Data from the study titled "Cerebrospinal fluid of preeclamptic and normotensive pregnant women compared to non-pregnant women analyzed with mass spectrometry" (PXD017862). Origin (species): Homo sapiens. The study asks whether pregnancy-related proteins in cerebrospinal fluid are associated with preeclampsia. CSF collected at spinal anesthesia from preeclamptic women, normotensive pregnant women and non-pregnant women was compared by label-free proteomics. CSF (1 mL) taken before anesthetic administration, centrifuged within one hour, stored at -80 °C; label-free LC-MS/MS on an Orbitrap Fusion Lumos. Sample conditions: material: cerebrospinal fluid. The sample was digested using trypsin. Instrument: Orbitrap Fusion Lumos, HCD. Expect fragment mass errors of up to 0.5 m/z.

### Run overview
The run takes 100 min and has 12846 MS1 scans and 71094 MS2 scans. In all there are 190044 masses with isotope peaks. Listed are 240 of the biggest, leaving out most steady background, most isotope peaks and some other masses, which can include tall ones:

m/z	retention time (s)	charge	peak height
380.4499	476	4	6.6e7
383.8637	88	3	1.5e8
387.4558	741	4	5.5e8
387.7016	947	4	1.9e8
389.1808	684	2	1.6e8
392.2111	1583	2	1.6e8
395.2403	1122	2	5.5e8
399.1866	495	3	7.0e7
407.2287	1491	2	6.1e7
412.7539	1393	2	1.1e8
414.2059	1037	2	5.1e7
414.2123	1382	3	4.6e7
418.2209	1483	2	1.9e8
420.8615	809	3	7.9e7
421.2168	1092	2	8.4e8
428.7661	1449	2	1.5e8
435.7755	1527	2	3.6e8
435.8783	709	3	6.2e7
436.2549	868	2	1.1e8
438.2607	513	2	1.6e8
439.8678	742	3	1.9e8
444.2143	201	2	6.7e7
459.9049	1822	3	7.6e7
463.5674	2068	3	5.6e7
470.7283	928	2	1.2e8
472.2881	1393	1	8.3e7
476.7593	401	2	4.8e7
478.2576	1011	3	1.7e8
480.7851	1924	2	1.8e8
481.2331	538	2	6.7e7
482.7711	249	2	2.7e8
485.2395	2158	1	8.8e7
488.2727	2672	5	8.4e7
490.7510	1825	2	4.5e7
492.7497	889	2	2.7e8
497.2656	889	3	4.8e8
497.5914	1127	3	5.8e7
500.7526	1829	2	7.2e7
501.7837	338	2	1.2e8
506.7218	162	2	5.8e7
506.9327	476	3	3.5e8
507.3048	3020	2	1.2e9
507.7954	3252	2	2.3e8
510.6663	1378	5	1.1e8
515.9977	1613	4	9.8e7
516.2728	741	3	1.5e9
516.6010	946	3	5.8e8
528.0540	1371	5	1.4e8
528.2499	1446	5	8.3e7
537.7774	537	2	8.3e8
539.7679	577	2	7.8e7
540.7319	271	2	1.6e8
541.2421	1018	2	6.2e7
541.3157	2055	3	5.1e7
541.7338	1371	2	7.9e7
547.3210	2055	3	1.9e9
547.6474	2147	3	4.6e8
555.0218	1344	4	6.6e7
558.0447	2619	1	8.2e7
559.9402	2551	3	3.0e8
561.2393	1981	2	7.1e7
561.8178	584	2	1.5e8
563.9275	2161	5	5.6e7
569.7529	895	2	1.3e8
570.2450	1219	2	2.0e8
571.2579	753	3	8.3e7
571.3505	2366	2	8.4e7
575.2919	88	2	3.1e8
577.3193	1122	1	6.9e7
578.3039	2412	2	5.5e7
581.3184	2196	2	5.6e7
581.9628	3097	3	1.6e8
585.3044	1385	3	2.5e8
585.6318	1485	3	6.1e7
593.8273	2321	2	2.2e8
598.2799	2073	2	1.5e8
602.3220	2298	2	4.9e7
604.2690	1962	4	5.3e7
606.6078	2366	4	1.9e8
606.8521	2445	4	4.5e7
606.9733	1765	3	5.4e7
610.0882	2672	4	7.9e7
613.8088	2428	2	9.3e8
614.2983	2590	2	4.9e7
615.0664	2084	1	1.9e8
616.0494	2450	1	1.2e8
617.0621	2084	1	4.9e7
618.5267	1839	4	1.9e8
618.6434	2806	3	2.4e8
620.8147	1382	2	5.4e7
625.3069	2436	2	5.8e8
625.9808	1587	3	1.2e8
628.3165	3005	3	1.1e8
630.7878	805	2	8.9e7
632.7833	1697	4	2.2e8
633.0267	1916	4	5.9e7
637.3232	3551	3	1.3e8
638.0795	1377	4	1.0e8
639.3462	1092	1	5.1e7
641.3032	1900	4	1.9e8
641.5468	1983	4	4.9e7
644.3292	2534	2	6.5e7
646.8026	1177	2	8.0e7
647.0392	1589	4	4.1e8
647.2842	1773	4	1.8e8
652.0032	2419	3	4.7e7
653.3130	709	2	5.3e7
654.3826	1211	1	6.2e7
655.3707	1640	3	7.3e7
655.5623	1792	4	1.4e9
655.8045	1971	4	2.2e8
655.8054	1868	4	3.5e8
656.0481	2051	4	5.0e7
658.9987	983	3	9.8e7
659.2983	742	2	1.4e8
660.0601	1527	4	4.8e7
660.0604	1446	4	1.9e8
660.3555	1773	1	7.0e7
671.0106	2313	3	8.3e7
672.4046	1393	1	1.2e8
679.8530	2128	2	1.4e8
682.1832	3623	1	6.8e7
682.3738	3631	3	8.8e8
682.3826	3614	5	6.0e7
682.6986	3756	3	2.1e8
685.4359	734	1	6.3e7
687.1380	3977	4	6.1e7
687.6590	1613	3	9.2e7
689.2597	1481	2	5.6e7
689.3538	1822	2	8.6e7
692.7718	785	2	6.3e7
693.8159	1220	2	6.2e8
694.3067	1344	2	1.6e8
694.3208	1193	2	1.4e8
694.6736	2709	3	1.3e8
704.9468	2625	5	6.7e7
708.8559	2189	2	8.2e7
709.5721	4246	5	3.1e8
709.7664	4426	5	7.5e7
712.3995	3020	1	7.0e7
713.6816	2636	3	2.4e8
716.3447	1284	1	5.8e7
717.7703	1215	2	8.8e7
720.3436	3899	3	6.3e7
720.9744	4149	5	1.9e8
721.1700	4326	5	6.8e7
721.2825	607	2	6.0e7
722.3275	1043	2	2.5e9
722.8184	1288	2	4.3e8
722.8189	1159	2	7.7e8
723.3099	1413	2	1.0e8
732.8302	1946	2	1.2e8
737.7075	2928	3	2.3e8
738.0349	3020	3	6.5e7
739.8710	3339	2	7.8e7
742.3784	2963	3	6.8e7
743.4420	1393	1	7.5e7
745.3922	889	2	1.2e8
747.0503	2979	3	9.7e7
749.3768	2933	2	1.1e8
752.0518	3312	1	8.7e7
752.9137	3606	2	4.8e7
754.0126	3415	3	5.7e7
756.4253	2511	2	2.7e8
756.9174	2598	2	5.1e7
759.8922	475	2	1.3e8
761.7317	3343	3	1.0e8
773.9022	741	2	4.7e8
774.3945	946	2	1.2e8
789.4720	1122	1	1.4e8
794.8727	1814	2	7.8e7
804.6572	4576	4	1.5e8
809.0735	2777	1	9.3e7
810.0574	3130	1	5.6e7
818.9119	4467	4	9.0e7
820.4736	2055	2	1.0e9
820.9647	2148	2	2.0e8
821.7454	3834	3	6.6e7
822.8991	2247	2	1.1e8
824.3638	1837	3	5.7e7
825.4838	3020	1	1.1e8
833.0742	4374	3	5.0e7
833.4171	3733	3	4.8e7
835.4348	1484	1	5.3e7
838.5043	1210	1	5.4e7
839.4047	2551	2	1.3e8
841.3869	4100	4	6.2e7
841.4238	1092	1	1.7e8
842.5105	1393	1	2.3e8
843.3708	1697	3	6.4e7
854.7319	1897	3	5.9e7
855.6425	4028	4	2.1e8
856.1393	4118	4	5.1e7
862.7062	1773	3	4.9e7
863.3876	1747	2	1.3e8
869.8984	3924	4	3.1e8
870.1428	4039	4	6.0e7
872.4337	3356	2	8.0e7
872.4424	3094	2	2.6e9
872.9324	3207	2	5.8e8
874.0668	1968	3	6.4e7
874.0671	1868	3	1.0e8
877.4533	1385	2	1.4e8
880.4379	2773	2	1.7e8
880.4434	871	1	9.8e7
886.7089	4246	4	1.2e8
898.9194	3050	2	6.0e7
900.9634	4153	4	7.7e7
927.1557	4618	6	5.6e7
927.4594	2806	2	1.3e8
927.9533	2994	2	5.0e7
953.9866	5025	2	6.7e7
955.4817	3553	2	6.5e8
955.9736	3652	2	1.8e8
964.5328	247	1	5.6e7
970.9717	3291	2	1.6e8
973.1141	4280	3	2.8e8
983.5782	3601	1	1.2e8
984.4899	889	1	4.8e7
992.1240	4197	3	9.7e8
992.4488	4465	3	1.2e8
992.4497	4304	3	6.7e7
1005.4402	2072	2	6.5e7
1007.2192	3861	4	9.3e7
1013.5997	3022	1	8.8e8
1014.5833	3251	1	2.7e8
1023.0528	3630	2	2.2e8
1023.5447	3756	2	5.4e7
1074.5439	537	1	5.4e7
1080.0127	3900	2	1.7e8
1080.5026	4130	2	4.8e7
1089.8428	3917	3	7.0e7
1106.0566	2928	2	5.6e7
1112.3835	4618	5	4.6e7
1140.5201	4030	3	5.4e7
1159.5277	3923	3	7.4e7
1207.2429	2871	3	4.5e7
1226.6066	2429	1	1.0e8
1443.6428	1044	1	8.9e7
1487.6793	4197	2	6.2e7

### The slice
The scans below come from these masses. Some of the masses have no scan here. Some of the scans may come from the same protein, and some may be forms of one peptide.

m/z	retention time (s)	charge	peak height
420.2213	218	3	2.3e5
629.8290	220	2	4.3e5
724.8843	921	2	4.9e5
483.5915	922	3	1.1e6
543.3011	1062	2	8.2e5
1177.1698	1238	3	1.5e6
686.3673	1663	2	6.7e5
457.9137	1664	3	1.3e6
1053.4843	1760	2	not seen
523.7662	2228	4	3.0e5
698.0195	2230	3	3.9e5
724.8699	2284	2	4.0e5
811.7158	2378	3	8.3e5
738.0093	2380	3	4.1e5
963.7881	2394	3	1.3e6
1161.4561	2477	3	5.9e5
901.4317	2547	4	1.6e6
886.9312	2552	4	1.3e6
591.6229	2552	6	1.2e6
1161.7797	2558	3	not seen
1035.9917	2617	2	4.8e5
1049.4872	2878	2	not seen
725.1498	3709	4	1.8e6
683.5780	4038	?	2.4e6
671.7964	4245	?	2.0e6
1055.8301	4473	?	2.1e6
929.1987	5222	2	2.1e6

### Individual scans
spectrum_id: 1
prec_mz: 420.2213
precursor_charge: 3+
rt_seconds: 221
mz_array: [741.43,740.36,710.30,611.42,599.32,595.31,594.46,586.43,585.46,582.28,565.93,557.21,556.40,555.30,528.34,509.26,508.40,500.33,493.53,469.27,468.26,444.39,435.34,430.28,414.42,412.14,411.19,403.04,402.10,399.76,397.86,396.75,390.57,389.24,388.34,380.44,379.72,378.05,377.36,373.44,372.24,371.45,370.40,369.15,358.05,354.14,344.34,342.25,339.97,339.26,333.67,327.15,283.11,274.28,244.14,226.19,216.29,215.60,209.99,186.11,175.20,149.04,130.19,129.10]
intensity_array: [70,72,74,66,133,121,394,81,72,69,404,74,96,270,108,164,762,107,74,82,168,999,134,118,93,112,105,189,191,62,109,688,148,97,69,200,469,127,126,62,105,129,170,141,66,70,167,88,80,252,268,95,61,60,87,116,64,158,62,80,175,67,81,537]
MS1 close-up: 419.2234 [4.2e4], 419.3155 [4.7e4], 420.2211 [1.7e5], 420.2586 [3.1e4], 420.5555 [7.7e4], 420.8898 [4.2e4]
Peptide: AGDKEAAADRVR, 0.99
Source protein: Contactin-2 (CNTN2, Q02246)
What each peak is:
175.20,y1
274.28,y2
430.28,y3
344.34,y6^2
379.72,y7^2
444.39,y8^2
508.40,y9^2
565.93,y10^2
594.46,y11^2
396.75,y11^3
129.10,b2
244.14,b3
493.53,b10^2
528.34,y4-NH3
599.32,y5-NH3
354.14,b4-H2O
414.42,prec-H2O^3

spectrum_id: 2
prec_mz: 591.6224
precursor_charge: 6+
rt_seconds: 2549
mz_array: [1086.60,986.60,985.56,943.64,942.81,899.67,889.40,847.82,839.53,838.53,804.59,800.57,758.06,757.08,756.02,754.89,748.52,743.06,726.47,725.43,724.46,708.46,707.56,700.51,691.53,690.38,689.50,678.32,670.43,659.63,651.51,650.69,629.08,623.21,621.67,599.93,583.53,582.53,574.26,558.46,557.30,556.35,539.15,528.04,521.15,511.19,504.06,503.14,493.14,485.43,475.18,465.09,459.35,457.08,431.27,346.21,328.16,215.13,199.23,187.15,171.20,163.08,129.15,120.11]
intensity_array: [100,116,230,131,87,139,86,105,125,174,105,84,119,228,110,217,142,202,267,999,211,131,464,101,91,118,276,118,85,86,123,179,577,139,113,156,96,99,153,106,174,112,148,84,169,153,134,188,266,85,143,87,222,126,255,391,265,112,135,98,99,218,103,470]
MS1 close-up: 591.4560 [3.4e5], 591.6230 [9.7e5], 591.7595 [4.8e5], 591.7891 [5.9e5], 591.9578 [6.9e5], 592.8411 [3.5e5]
Peptide: LTVDKSRWQEGNVFSCSVMHEALHNHYTQK, 0.99
Source protein: Immunoglobulin heavy constant gamma 4 (IGHG4, P01861)
What each peak is:
539.15,y4
556.35,y9^2
689.50,y11^2
754.89,y12^2
804.59,y13^2
899.67,y15^2
942.81,y16^2
629.08,y16^3
215.13,b2
557.30,b5
800.57,b7
707.56,b12^2
187.15,a2
120.11,immonium F

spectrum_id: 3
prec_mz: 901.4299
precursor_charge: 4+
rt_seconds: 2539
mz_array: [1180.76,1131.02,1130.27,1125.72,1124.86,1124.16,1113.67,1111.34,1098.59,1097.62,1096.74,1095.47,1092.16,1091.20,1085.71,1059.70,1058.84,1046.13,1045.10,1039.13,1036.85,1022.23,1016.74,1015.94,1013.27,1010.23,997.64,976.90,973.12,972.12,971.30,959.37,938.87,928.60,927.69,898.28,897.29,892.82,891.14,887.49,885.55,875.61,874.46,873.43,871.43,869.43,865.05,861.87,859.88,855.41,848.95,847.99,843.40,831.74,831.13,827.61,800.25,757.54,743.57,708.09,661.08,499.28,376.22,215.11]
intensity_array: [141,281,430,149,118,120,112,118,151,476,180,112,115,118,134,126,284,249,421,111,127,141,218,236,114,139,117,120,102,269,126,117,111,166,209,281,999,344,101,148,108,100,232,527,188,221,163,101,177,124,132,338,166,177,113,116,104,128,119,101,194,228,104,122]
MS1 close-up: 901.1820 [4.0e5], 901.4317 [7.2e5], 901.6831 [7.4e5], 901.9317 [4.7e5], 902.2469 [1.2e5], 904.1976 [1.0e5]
Peptide: LTVDKSRWQEGNVFSC[+57.0215]SVMHEALHNHYTQK via the M+1 peak, 0.55; LTVDKSRWQEGN[+0.9840]VFSC[+57.0215]SVMHEALHNHYTQK, 0.10; LTVDKSRWQ[+0.9840]EGNVFSC[+57.0215]SVMHEALHNHYTQK, 0.10; LTVDKSRWQEGNVFSC[+57.0215]SVMHEALHN[+0.9840]HYTQK, 0.10
Source protein: Immunoglobulin heavy constant gamma 4 (IGHG4, P01861)
What each peak is for the leading candidate:
376.22,y3
847.99,y14^2
971.30,y16^2
1045.10,y17^2
1130.27,y28^3
215.11,b2
708.09,b12^2
757.54,b13^2
892.82,b23^3
1097.62,b9-NH3
831.13,b14^2 or b21^3
1098.59,b9-NH3+i

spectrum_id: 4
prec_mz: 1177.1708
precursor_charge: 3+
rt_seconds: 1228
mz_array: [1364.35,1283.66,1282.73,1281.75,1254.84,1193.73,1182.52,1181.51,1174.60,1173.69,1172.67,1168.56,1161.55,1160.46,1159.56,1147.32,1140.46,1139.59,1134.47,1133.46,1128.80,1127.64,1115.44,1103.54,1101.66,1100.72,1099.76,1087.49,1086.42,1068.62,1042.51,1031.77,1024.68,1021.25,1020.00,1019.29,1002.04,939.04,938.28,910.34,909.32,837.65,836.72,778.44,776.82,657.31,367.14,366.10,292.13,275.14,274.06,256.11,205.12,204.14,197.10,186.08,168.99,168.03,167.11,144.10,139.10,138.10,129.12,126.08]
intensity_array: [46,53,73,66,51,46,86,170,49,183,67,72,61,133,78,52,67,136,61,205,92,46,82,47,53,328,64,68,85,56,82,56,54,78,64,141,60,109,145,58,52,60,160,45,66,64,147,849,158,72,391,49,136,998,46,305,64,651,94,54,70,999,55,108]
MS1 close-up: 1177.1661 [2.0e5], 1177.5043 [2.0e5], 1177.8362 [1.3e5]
Peptide: no confident match

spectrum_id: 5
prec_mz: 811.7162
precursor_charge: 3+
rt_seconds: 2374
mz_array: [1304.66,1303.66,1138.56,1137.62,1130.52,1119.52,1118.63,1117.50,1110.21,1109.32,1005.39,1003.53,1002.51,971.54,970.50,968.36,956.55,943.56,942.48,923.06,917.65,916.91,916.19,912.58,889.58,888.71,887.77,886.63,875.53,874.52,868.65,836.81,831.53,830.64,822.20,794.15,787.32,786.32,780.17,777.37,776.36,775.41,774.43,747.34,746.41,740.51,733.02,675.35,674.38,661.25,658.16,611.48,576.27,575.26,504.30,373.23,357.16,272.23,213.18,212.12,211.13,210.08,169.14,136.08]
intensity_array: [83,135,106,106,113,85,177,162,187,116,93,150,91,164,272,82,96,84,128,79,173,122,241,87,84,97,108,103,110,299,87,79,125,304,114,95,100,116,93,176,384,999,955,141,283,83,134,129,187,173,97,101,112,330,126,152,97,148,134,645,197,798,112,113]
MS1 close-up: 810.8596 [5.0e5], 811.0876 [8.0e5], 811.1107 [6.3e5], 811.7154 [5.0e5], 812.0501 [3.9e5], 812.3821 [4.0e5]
Peptide: RQEC[+57.0215]SIPVC[+57.0215]GQDQ[+0.9840]VTVAMTPR, 0.80; RQEC[+57.0215]SIPVC[+57.0215]GQ[+0.9840]DQVTVAMTPR, 0.15
Source protein: Prothrombin (F2, P00734)
What each peak is for the leading candidate:
272.23,y2
373.23,y3
504.30,y4
575.26,y5
674.38,y6
775.41,y7
874.52,y8
1003.53,y9
1118.63,y10
1303.66,y12
830.64,y15^2
661.25,b5
774.43,b6
970.50,b8
1130.52,b9
658.16,b11^2
956.55,b17-H2O^2
746.41,a6
942.48,a8
576.27,y5+i
776.36,y7+i
875.53,y8+i
971.54,b8+i
1119.52,y10+i
1304.66,y12+i

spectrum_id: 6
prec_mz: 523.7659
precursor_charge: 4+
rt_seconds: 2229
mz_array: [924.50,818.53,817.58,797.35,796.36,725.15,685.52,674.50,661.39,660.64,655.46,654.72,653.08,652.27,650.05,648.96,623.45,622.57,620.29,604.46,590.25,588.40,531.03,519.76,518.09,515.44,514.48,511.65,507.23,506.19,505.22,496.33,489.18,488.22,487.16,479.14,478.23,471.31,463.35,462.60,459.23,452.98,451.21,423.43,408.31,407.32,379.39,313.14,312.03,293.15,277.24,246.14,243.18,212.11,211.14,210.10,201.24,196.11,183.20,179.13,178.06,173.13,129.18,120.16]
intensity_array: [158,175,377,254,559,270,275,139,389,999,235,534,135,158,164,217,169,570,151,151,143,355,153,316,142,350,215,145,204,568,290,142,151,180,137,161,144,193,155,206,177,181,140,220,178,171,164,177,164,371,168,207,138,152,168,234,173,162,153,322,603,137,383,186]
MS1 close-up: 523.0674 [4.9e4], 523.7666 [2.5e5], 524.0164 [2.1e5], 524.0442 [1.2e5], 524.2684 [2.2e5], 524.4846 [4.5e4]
Peptide: INCQGKTYLFKGSQYWR, 0.99
Source protein: Vitronectin (VTN, P04004)
What each peak is:
652.27,y4
796.36,y6
924.50,y7
674.50,y10^2
725.15,y11^2
817.58,y13^2
588.40,y14^3
622.57,y15^3
660.64,y16^3
459.23,b4
511.65,b9^2
648.96,b11^2
506.19,y3-H2O
210.10,b2-H2O
313.14,b3-H2O
120.16,immonium F
507.23,y3-H2O+i
797.35,y6+i

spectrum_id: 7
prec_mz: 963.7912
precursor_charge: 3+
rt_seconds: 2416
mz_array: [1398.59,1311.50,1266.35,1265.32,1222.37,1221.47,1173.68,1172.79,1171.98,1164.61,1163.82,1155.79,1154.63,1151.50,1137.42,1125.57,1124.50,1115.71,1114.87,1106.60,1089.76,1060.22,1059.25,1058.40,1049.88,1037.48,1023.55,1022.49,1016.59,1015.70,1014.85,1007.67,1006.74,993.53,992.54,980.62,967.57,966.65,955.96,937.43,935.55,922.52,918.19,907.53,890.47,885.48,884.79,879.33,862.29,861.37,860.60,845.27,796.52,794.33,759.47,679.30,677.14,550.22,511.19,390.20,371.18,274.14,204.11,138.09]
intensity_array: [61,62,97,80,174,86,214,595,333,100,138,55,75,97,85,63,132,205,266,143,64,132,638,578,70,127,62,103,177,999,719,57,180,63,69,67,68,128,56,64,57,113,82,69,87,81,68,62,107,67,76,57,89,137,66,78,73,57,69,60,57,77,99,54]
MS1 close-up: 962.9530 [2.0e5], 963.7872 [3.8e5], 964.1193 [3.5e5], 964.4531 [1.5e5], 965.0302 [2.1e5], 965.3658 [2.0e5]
Peptide: SEGSSVNLSPPLEQC[+57.0215]VPDRGQQYQ[+0.9840]GR, 0.25; SEGSSVNLSPPLEQ[+0.9840]C[+57.0215]VPDRGQQYQGR, 0.20; SEGSSVNLSPPLEQC[+57.0215]VPDRGQ[+0.9840]QYQGR, 0.15; SEGSSVNLSPPLEQC[+57.0215]VPDRGQQ[+0.9840]YQGR, 0.15
Source protein: Prothrombin (F2, P00734), if the peptide is right
What each peak is for the leading candidate:
918.19,y15^2
966.65,y16^2
1014.85,y17^2
677.14,y17^3
1058.40,y18^2
1114.87,y19^2
1171.98,y20^2
1221.47,y21^2
274.14,b3
1037.48,b11-H2O
1151.50,b12-NH3

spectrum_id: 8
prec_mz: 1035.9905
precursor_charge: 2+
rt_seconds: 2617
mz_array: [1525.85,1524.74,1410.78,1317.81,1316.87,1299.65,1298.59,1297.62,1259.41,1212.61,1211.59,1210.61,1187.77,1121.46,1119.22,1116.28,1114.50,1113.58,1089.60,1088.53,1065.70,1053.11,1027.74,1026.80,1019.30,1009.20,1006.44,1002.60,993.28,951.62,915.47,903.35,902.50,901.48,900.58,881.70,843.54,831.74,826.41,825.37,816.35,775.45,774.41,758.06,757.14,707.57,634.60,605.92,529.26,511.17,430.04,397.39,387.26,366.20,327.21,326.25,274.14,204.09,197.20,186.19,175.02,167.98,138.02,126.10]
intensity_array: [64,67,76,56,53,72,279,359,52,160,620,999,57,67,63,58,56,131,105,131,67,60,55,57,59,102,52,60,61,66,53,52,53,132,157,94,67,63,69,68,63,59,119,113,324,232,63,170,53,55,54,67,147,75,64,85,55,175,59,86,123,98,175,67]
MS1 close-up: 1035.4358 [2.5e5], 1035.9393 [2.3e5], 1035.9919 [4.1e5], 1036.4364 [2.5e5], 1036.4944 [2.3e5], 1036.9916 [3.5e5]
Peptide: SEGSSVNLSPPLEQC[+57.0215]VPDR, 0.99
Source protein: Prothrombin (F2, P00734)
What each peak is:
175.02,y1
387.26,y3
1113.58,y9
1210.61,y10
605.92,y10^2
1297.62,y11
1410.78,y12
1524.74,y13
274.14,b3
529.26,b6-H2O
843.54,b9-H2O
774.41,y6 or b8
1114.50,y9+i
1211.59,y10+i
1298.59,y11+i
1525.85,y13+i

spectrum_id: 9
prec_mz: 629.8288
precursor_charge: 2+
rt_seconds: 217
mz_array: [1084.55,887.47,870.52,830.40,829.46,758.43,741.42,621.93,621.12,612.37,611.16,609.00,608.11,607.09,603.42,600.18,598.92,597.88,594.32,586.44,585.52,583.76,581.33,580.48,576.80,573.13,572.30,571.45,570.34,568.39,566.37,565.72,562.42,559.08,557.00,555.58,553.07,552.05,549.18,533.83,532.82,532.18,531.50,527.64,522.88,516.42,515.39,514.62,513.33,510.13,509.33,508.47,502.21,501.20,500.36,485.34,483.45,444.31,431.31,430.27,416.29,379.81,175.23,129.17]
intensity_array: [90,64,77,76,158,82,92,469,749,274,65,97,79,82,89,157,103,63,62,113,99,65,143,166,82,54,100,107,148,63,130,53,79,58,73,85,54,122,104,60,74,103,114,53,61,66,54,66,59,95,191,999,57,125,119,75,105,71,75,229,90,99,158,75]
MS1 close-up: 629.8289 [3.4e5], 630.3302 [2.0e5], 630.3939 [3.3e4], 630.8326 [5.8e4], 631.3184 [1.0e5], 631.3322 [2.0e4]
Same neutral mass as scan 1, in a different charge state and at about the same time. The peaks in common include scan 1's b2, y1, y3, y7^2, y8^2, y9^2 and y11^2.
Peptide: AGDKEAAADRVR, 0.99
Source protein: Contactin-2 (CNTN2, Q02246)
What each peak is:
175.23,y1
430.27,y3
758.43,y7
379.81,y7^2
887.47,y8
444.31,y8^2
508.47,y9^2
594.32,y11^2
129.17,b2
501.20,b5
829.46,b9
1084.55,b11
741.42,y7-NH3
870.52,y8-NH3
621.12,prec-H2O^2
431.31,y3+i
502.21,b5+i
830.40,b9+i

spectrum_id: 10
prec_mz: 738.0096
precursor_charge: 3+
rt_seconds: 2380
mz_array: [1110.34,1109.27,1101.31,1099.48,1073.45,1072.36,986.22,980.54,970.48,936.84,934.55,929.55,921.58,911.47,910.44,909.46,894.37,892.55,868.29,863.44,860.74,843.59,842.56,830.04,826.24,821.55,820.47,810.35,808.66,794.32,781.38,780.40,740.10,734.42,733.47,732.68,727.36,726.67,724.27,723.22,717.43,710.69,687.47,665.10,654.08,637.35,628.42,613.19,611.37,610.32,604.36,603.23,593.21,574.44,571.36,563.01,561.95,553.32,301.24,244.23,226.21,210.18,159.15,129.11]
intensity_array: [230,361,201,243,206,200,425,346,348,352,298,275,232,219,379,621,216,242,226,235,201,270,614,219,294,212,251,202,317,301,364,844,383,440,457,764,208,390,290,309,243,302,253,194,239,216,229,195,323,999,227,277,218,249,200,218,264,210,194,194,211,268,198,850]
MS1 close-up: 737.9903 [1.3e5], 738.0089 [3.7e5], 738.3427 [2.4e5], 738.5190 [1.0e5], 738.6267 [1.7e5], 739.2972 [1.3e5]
Peptide: DKLAAC[+57.0215]LEGNC[+57.0215]AEGLGTNYR, 0.99
Source protein: Prothrombin (F2, P00734)
What each peak is:
553.32,y4
610.32,y5
723.22,y6
780.40,y7
909.46,y8
980.54,y9
244.23,b2
561.95,y10-H2O^2
226.21,b2-H2O
611.37,y5+i
781.38,y7+i
910.44,y8+i

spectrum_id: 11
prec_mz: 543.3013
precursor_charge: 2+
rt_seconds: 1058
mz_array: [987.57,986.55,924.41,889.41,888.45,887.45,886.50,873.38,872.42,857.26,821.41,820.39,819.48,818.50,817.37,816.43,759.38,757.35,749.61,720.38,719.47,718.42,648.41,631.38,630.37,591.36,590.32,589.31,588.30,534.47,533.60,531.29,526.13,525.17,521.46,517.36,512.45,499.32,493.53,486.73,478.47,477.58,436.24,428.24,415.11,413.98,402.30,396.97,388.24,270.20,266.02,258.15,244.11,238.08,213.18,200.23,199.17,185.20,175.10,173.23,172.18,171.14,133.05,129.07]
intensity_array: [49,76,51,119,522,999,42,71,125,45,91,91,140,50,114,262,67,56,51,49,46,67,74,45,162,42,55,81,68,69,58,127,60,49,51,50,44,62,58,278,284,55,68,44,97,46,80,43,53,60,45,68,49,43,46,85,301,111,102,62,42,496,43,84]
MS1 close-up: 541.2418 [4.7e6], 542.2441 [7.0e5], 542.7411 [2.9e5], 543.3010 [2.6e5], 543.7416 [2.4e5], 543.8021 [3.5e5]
Peptide: VVAGEVQ[+0.9840]VQR, 0.85; VVAGEVQVQ[+0.9840]R, 0.15
Source protein: Immunoglobulin superfamily member 8 (IGSF8, Q969P0)
What each peak is for the leading candidate:
175.10,y1
402.30,y3
531.29,y4
630.37,y5
759.38,y6
816.43,y7
887.45,y8
986.55,y9
199.17,b2
270.20,b3
171.14,a2
428.24,a5
631.38,y5+i
817.37,y7+i
888.45,y8+i
987.57,y9+i

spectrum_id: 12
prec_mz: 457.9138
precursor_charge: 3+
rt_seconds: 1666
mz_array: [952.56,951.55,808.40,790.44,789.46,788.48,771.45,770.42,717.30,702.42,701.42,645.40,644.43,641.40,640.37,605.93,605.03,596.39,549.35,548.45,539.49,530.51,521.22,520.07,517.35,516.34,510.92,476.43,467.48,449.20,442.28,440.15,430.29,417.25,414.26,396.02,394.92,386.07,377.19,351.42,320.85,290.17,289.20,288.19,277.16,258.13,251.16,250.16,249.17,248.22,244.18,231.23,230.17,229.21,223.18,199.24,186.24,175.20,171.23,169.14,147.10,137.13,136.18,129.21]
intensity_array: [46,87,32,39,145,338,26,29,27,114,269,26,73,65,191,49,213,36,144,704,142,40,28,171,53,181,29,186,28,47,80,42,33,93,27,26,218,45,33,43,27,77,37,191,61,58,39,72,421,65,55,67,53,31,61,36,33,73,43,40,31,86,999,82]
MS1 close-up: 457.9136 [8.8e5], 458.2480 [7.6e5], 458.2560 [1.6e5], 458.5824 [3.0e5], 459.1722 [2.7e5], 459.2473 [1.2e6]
Peptide: YLGSYSGKVELR, 0.99
Source protein: Immunoglobulin superfamily member 8 (IGSF8, Q969P0)
What each peak is:
175.20,y1
288.19,y2
417.25,y3
516.34,y4
644.43,y5
701.42,y6
351.42,y6^2
788.48,y7
394.92,y7^2
951.55,y8
476.43,y8^2
520.07,y9^2
548.45,y10^2
605.03,y11^2
277.16,b2
770.42,y7-H2O
539.49,y10-H2O^2
249.17,a2
136.18,immonium Y
517.35,y4+i
645.40,y5+i
702.42,y6+i
789.46,y7+i
952.56,y8+i

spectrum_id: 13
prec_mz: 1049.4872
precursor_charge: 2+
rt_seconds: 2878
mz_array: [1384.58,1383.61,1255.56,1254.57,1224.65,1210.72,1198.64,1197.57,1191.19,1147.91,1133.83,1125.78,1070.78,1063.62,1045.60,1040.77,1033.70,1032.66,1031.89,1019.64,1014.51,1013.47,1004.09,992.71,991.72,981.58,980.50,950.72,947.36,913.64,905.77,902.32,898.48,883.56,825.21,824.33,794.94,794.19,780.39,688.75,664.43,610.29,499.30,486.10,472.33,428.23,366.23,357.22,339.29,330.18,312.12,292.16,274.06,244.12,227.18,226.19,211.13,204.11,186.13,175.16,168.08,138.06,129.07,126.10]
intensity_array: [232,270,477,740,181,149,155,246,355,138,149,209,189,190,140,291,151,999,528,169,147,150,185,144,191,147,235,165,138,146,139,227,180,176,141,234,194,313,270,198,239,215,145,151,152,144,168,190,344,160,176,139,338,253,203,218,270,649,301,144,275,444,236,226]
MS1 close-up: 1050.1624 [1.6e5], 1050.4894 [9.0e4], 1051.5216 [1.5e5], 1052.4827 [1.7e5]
Relative to scan 10, this peptide measures about 114.05 Da lighter. Recurring here: that scan's b2, y5, y7 and y9.
Peptide: DKLAACLEGNCAEGLGTNYR, 0.99
Source protein: Prothrombin (F2, P00734)
What each peak is:
175.16,y1
610.29,y5
780.39,y7
980.50,y9
1197.57,y11
1254.57,y12
1383.61,y13
244.12,b2
357.22,b3
428.23,b4
499.30,b5
226.19,b2-H2O
339.29,b3-H2O
1040.77,prec-H2O^2
981.58,y9+i
1198.64,y11+i
1255.56,y12+i
1384.58,y13+i

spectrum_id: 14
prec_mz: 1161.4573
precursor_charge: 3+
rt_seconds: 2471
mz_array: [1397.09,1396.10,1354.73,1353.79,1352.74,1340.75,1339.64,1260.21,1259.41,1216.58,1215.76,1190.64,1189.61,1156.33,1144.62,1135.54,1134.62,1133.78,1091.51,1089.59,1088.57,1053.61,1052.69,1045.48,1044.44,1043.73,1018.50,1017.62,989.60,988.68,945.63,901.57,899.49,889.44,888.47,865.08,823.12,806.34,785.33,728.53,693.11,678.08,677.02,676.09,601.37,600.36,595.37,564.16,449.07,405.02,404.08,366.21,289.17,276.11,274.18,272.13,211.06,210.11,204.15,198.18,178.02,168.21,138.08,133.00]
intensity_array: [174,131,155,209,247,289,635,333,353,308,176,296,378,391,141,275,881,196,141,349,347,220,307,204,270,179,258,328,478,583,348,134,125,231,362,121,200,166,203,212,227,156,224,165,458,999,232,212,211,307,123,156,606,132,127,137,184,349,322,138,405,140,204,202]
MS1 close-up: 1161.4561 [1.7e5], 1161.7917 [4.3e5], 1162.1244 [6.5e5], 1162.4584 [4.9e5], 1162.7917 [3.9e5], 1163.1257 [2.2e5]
Peptide: C[+57.0215]QC[+57.0215]DELC[+57.0215]SYYQSC[+57.0215]C[+57.0215]TDYTAEC[+57.0215]KPQVTR, 0.99
Source protein: Vitronectin (VTN, P04004)
What each peak is:
276.11,y2
600.36,y5
728.53,y6
888.47,y7
1017.62,y8
1088.57,y9
1189.61,y10
595.37,y10^2
1352.74,y11
677.02,y11^2
785.33,y13^2
865.08,y14^2
988.68,y16^2
1052.69,y17^2
1215.76,y19^2
1259.41,y20^2
289.17,b2
449.07,b3
564.16,b4
693.11,b5
806.34,b6
272.13,b2-NH3
676.09,b5-NH3
133.00,a1
601.37,y5+i
889.44,y7+i
1018.50,y8+i
1190.64,y10+i
1353.79,y11+i

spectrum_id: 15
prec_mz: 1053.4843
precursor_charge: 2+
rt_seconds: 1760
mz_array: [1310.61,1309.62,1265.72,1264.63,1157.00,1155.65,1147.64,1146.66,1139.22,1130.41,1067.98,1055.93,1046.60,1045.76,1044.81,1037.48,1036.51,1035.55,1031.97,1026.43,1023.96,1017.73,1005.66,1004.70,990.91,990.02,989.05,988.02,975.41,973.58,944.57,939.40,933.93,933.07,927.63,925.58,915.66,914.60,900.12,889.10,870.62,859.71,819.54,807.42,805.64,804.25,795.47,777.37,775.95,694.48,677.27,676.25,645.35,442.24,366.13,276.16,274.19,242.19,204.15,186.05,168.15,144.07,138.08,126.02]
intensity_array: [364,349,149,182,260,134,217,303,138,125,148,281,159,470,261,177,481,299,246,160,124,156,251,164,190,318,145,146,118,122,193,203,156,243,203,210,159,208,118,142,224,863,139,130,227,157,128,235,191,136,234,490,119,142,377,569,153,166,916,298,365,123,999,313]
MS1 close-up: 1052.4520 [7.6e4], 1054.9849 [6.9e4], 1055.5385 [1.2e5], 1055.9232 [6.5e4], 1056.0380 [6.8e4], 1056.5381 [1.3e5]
Peptide: LQAQDAGIYECHTPSTDTR, 0.99
Source protein: Immunoglobulin superfamily member 8 (IGSF8, Q969P0)
What each peak is:
276.16,y2
676.25,y6
777.37,y7
914.60,y8
1146.66,y10
1309.62,y11
775.95,y14^2
933.07,y17^2
242.19,b2
1044.81,prec-H2O^2
677.27,y6+i
1147.64,y10+i

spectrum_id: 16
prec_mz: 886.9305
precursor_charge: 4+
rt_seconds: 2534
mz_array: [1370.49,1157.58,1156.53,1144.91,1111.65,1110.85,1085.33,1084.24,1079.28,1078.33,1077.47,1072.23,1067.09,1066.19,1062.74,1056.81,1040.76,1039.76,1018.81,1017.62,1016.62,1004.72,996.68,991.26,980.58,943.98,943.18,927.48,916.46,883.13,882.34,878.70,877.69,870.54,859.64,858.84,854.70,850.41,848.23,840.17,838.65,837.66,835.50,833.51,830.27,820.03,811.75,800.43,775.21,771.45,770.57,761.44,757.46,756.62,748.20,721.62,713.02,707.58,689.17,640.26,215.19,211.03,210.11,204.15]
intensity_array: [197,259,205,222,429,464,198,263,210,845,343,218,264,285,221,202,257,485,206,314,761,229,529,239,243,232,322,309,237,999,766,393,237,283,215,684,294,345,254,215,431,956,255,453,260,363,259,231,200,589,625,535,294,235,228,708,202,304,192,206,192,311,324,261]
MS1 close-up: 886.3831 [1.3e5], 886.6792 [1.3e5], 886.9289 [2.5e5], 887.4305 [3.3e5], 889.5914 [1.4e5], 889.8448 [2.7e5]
The same neutral mass as scan 2, in a different charge state and at about the same time. Shared peaks include that scan's b2, b7 and y16^2.
Peptide: LTVDKSRWQEGNVFSCSVMHEALHNHYTQK, 0.99
Source protein: Immunoglobulin heavy constant gamma 4 (IGHG4, P01861)
What each peak is:
927.48,y7
943.18,y16^2
1016.62,y17^2
1066.19,y18^2
1039.76,y26^3
215.19,b2
800.43,b7
757.46,b13^2
1144.91,y29^3 or b20-NH3^2
882.34,prec-H2O^4

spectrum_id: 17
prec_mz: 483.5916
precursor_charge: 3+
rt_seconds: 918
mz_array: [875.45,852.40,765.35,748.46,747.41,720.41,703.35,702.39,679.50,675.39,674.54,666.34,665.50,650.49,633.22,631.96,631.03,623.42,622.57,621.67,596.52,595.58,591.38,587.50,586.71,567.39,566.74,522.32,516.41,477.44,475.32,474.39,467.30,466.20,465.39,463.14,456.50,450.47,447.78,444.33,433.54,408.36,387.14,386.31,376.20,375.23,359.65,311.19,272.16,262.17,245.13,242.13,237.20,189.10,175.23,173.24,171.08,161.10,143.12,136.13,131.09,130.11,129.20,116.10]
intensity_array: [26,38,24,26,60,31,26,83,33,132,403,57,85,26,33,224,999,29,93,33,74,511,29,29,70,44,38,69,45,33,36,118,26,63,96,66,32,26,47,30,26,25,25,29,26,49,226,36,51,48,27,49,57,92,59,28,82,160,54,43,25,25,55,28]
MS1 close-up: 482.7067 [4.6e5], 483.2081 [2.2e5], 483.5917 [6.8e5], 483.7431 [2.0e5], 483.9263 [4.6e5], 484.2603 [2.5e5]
Peptide: TSAGTRQPQFISR, 0.99
Source protein: Vitronectin (VTN, P04004)
What each peak is:
175.23,y1
262.17,y2
375.23,y3
522.32,y4
650.49,y5
747.41,y6
875.45,y7
516.41,y8^2
595.58,y10^2
631.03,y11^2
674.54,y12^2
189.10,b2
702.39,b7
245.13,y2-NH3
665.50,y12-H2O^2
171.08,b2-H2O
242.13,b3-H2O
161.10,a2
703.35,b7+i
748.46,y6+i

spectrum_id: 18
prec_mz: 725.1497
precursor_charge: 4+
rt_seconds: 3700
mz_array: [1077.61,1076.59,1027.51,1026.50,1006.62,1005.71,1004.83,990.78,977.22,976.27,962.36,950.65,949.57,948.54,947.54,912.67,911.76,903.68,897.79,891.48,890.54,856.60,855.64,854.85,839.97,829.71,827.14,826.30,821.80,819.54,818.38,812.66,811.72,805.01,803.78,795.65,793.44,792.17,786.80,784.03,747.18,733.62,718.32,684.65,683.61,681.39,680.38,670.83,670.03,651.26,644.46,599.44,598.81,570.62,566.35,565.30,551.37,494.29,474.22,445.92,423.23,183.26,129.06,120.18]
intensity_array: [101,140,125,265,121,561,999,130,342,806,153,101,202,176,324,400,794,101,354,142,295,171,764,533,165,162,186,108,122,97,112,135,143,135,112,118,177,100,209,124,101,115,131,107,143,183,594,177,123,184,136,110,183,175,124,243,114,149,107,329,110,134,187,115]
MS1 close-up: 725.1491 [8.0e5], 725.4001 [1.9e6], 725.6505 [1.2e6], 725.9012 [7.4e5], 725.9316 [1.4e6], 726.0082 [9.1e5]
Peptide: AVRPGYPKLIRDVWGIEGPIDAAFTR, 0.99
Source protein: Vitronectin (VTN, P04004)
What each peak is:
423.23,y3
494.29,y4
565.30,y5
680.38,y6
793.44,y7
890.54,y8
445.92,y8^2
947.54,y9
1076.59,y10
644.46,b6
733.62,b13^2
854.85,b15^2
911.76,b16^2
976.27,b17^2
1004.83,b18^2
120.18,immonium F
681.39,y6+i
891.48,y8+i
948.54,y9+i
1077.61,y10+i

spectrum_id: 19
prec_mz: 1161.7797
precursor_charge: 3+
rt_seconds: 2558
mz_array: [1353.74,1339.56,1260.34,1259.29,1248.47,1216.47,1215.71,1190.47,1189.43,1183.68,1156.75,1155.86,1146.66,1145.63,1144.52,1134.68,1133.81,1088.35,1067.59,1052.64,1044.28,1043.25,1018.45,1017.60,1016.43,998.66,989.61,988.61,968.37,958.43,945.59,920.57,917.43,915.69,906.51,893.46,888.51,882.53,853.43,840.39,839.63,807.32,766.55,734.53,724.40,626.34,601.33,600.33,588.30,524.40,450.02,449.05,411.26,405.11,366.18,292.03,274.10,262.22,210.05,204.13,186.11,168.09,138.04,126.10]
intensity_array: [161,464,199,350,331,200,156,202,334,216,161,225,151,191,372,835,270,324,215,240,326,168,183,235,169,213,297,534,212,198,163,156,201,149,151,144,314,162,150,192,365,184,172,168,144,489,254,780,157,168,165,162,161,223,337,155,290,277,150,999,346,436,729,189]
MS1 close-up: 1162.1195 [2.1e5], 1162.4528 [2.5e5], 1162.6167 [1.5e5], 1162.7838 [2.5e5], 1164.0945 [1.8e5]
Peptide: C[+57.0215]QC[+57.0215]DELC[+57.0215]SYYQ[+0.9840]SC[+57.0215]C[+57.0215]TDYTAEC[+57.0215]KPQVTR, 0.50; C[+57.0215]Q[+0.9840]C[+57.0215]DELC[+57.0215]SYYQSC[+57.0215]C[+57.0215]TDYTAEC[+57.0215]KPQVTR, 0.10; C[+57.0215]QC[+57.0215]DELC[+57.0215]SYYQSC[+57.0215]C[+57.0215]TDYTAEC[+57.0215]KPQ[+0.9840]VTR, 0.05
Source protein: Vitronectin (VTN, P04004), if the peptide is right
What each peak is for the leading candidate:
600.33,y5
888.51,y7
1017.60,y8
1088.35,y9
734.53,y12^2
988.61,y16^2
1134.68,y18^2
1259.29,y20^2
1339.56,y21^2
893.46,y21^3
449.05,b3
1216.47,b9
958.43,b14^2
1189.43,y10 or b18-H2O^2
1155.86,prec-H2O^3
601.33,y5+i
1018.45,y8+i

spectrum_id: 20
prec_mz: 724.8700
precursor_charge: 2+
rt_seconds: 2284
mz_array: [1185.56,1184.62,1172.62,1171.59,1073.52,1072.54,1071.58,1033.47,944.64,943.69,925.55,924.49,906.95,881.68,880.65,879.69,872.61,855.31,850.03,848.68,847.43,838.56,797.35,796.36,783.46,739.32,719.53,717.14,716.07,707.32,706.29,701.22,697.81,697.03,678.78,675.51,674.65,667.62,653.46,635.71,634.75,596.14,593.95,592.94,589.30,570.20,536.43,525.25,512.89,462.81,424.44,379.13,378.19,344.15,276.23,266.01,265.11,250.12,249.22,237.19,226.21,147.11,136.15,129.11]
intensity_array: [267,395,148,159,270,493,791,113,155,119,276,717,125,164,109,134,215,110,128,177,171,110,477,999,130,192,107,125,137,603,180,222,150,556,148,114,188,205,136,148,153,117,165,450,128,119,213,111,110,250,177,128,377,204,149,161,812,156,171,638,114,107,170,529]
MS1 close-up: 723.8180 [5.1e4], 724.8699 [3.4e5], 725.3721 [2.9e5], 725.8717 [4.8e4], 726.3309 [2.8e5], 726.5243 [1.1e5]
Peptide: TYLFKGSQYWR, 0.99
Source protein: Vitronectin (VTN, P04004)
What each peak is:
739.32,y5
796.36,y6
924.49,y7
462.81,y7^2
1071.58,y8
536.43,y8^2
1184.62,y9
592.94,y9^2
265.11,b2
378.19,b3
525.25,b4
653.46,b5
344.15,y2-NH3
237.19,a2
716.07,prec-H2O^2
136.15,immonium Y
379.13,b3+i
1072.54,y8+i
1185.56,y9+i

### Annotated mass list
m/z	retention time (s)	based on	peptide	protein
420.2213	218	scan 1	AGDKEAAADRVR	CNTN2
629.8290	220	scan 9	AGDKEAAADRVR	CNTN2
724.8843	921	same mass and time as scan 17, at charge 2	TSAGTRQPQFISR	VTN
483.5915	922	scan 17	TSAGTRQPQFISR	VTN
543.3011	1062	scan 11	VVAGEVQ[+0.9840]VQR (site uncertain)	IGSF8
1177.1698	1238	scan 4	unknown	-
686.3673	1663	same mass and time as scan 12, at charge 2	YLGSYSGKVELR	IGSF8
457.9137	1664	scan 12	YLGSYSGKVELR	IGSF8
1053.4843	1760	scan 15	LQAQDAGIYECHTPSTDTR	IGSF8
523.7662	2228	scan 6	INCQGKTYLFKGSQYWR	VTN
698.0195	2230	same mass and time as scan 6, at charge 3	INCQGKTYLFKGSQYWR	VTN
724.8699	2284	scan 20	TYLFKGSQYWR	VTN
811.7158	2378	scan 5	RQEC[+57.0215]SIPVC[+57.0215]GQDQ[+0.9840]VTVAMTPR (site uncertain)	F2
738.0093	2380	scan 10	DKLAAC[+57.0215]LEGNC[+57.0215]AEGLGTNYR	F2
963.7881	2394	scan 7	SEGSSVNLSPPLEQC[+57.0215]VPDRGQQYQ[+0.9840]GR (only a guess)	F2, if the peptide is right
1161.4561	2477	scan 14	C[+57.0215]QC[+57.0215]DELC[+57.0215]SYYQSC[+57.0215]C[+57.0215]TDYTAEC[+57.0215]KPQVTR	VTN
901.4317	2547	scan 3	LTVDKSRWQEGNVFSC[+57.0215]SVMHEALHNHYTQK via the M+1 peak (modification uncertain)	IGHG4
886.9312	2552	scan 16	LTVDKSRWQEGNVFSCSVMHEALHNHYTQK	IGHG4
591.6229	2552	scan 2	LTVDKSRWQEGNVFSCSVMHEALHNHYTQK	IGHG4
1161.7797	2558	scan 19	C[+57.0215]QC[+57.0215]DELC[+57.0215]SYYQ[+0.9840]SC[+57.0215]C[+57.0215]TDYTAEC[+57.0215]KPQVTR (only a guess)	VTN, if the peptide is right
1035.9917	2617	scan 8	SEGSSVNLSPPLEQC[+57.0215]VPDR	F2
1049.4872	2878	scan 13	DKLAACLEGNCAEGLGTNYR	F2
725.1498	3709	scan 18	AVRPGYPKLIRDVWGIEGPIDAAFTR	VTN
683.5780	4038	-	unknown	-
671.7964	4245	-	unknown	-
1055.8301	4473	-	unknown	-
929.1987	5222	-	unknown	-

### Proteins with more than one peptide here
- Scans 5, 8, 10 and 13: 3 peptides of Prothrombin (F2, P00734). These scans cover residues 98-117 and 178-217 of its 622 residues. Scan 7 may belong here too.
- Scans 6, 14, 17, 18 and 20: 5 peptides of Vitronectin (VTN, P04004). These scans cover residues 38-64, 187-229 and 325-337 of its 478 residues. Scan 19 may belong here too.
- Scans 11, 12 and 15: 3 peptides of Immunoglobulin superfamily member 8 (IGSF8, Q969P0). These scans cover residues 95-104 and 117-147 of its 613 residues.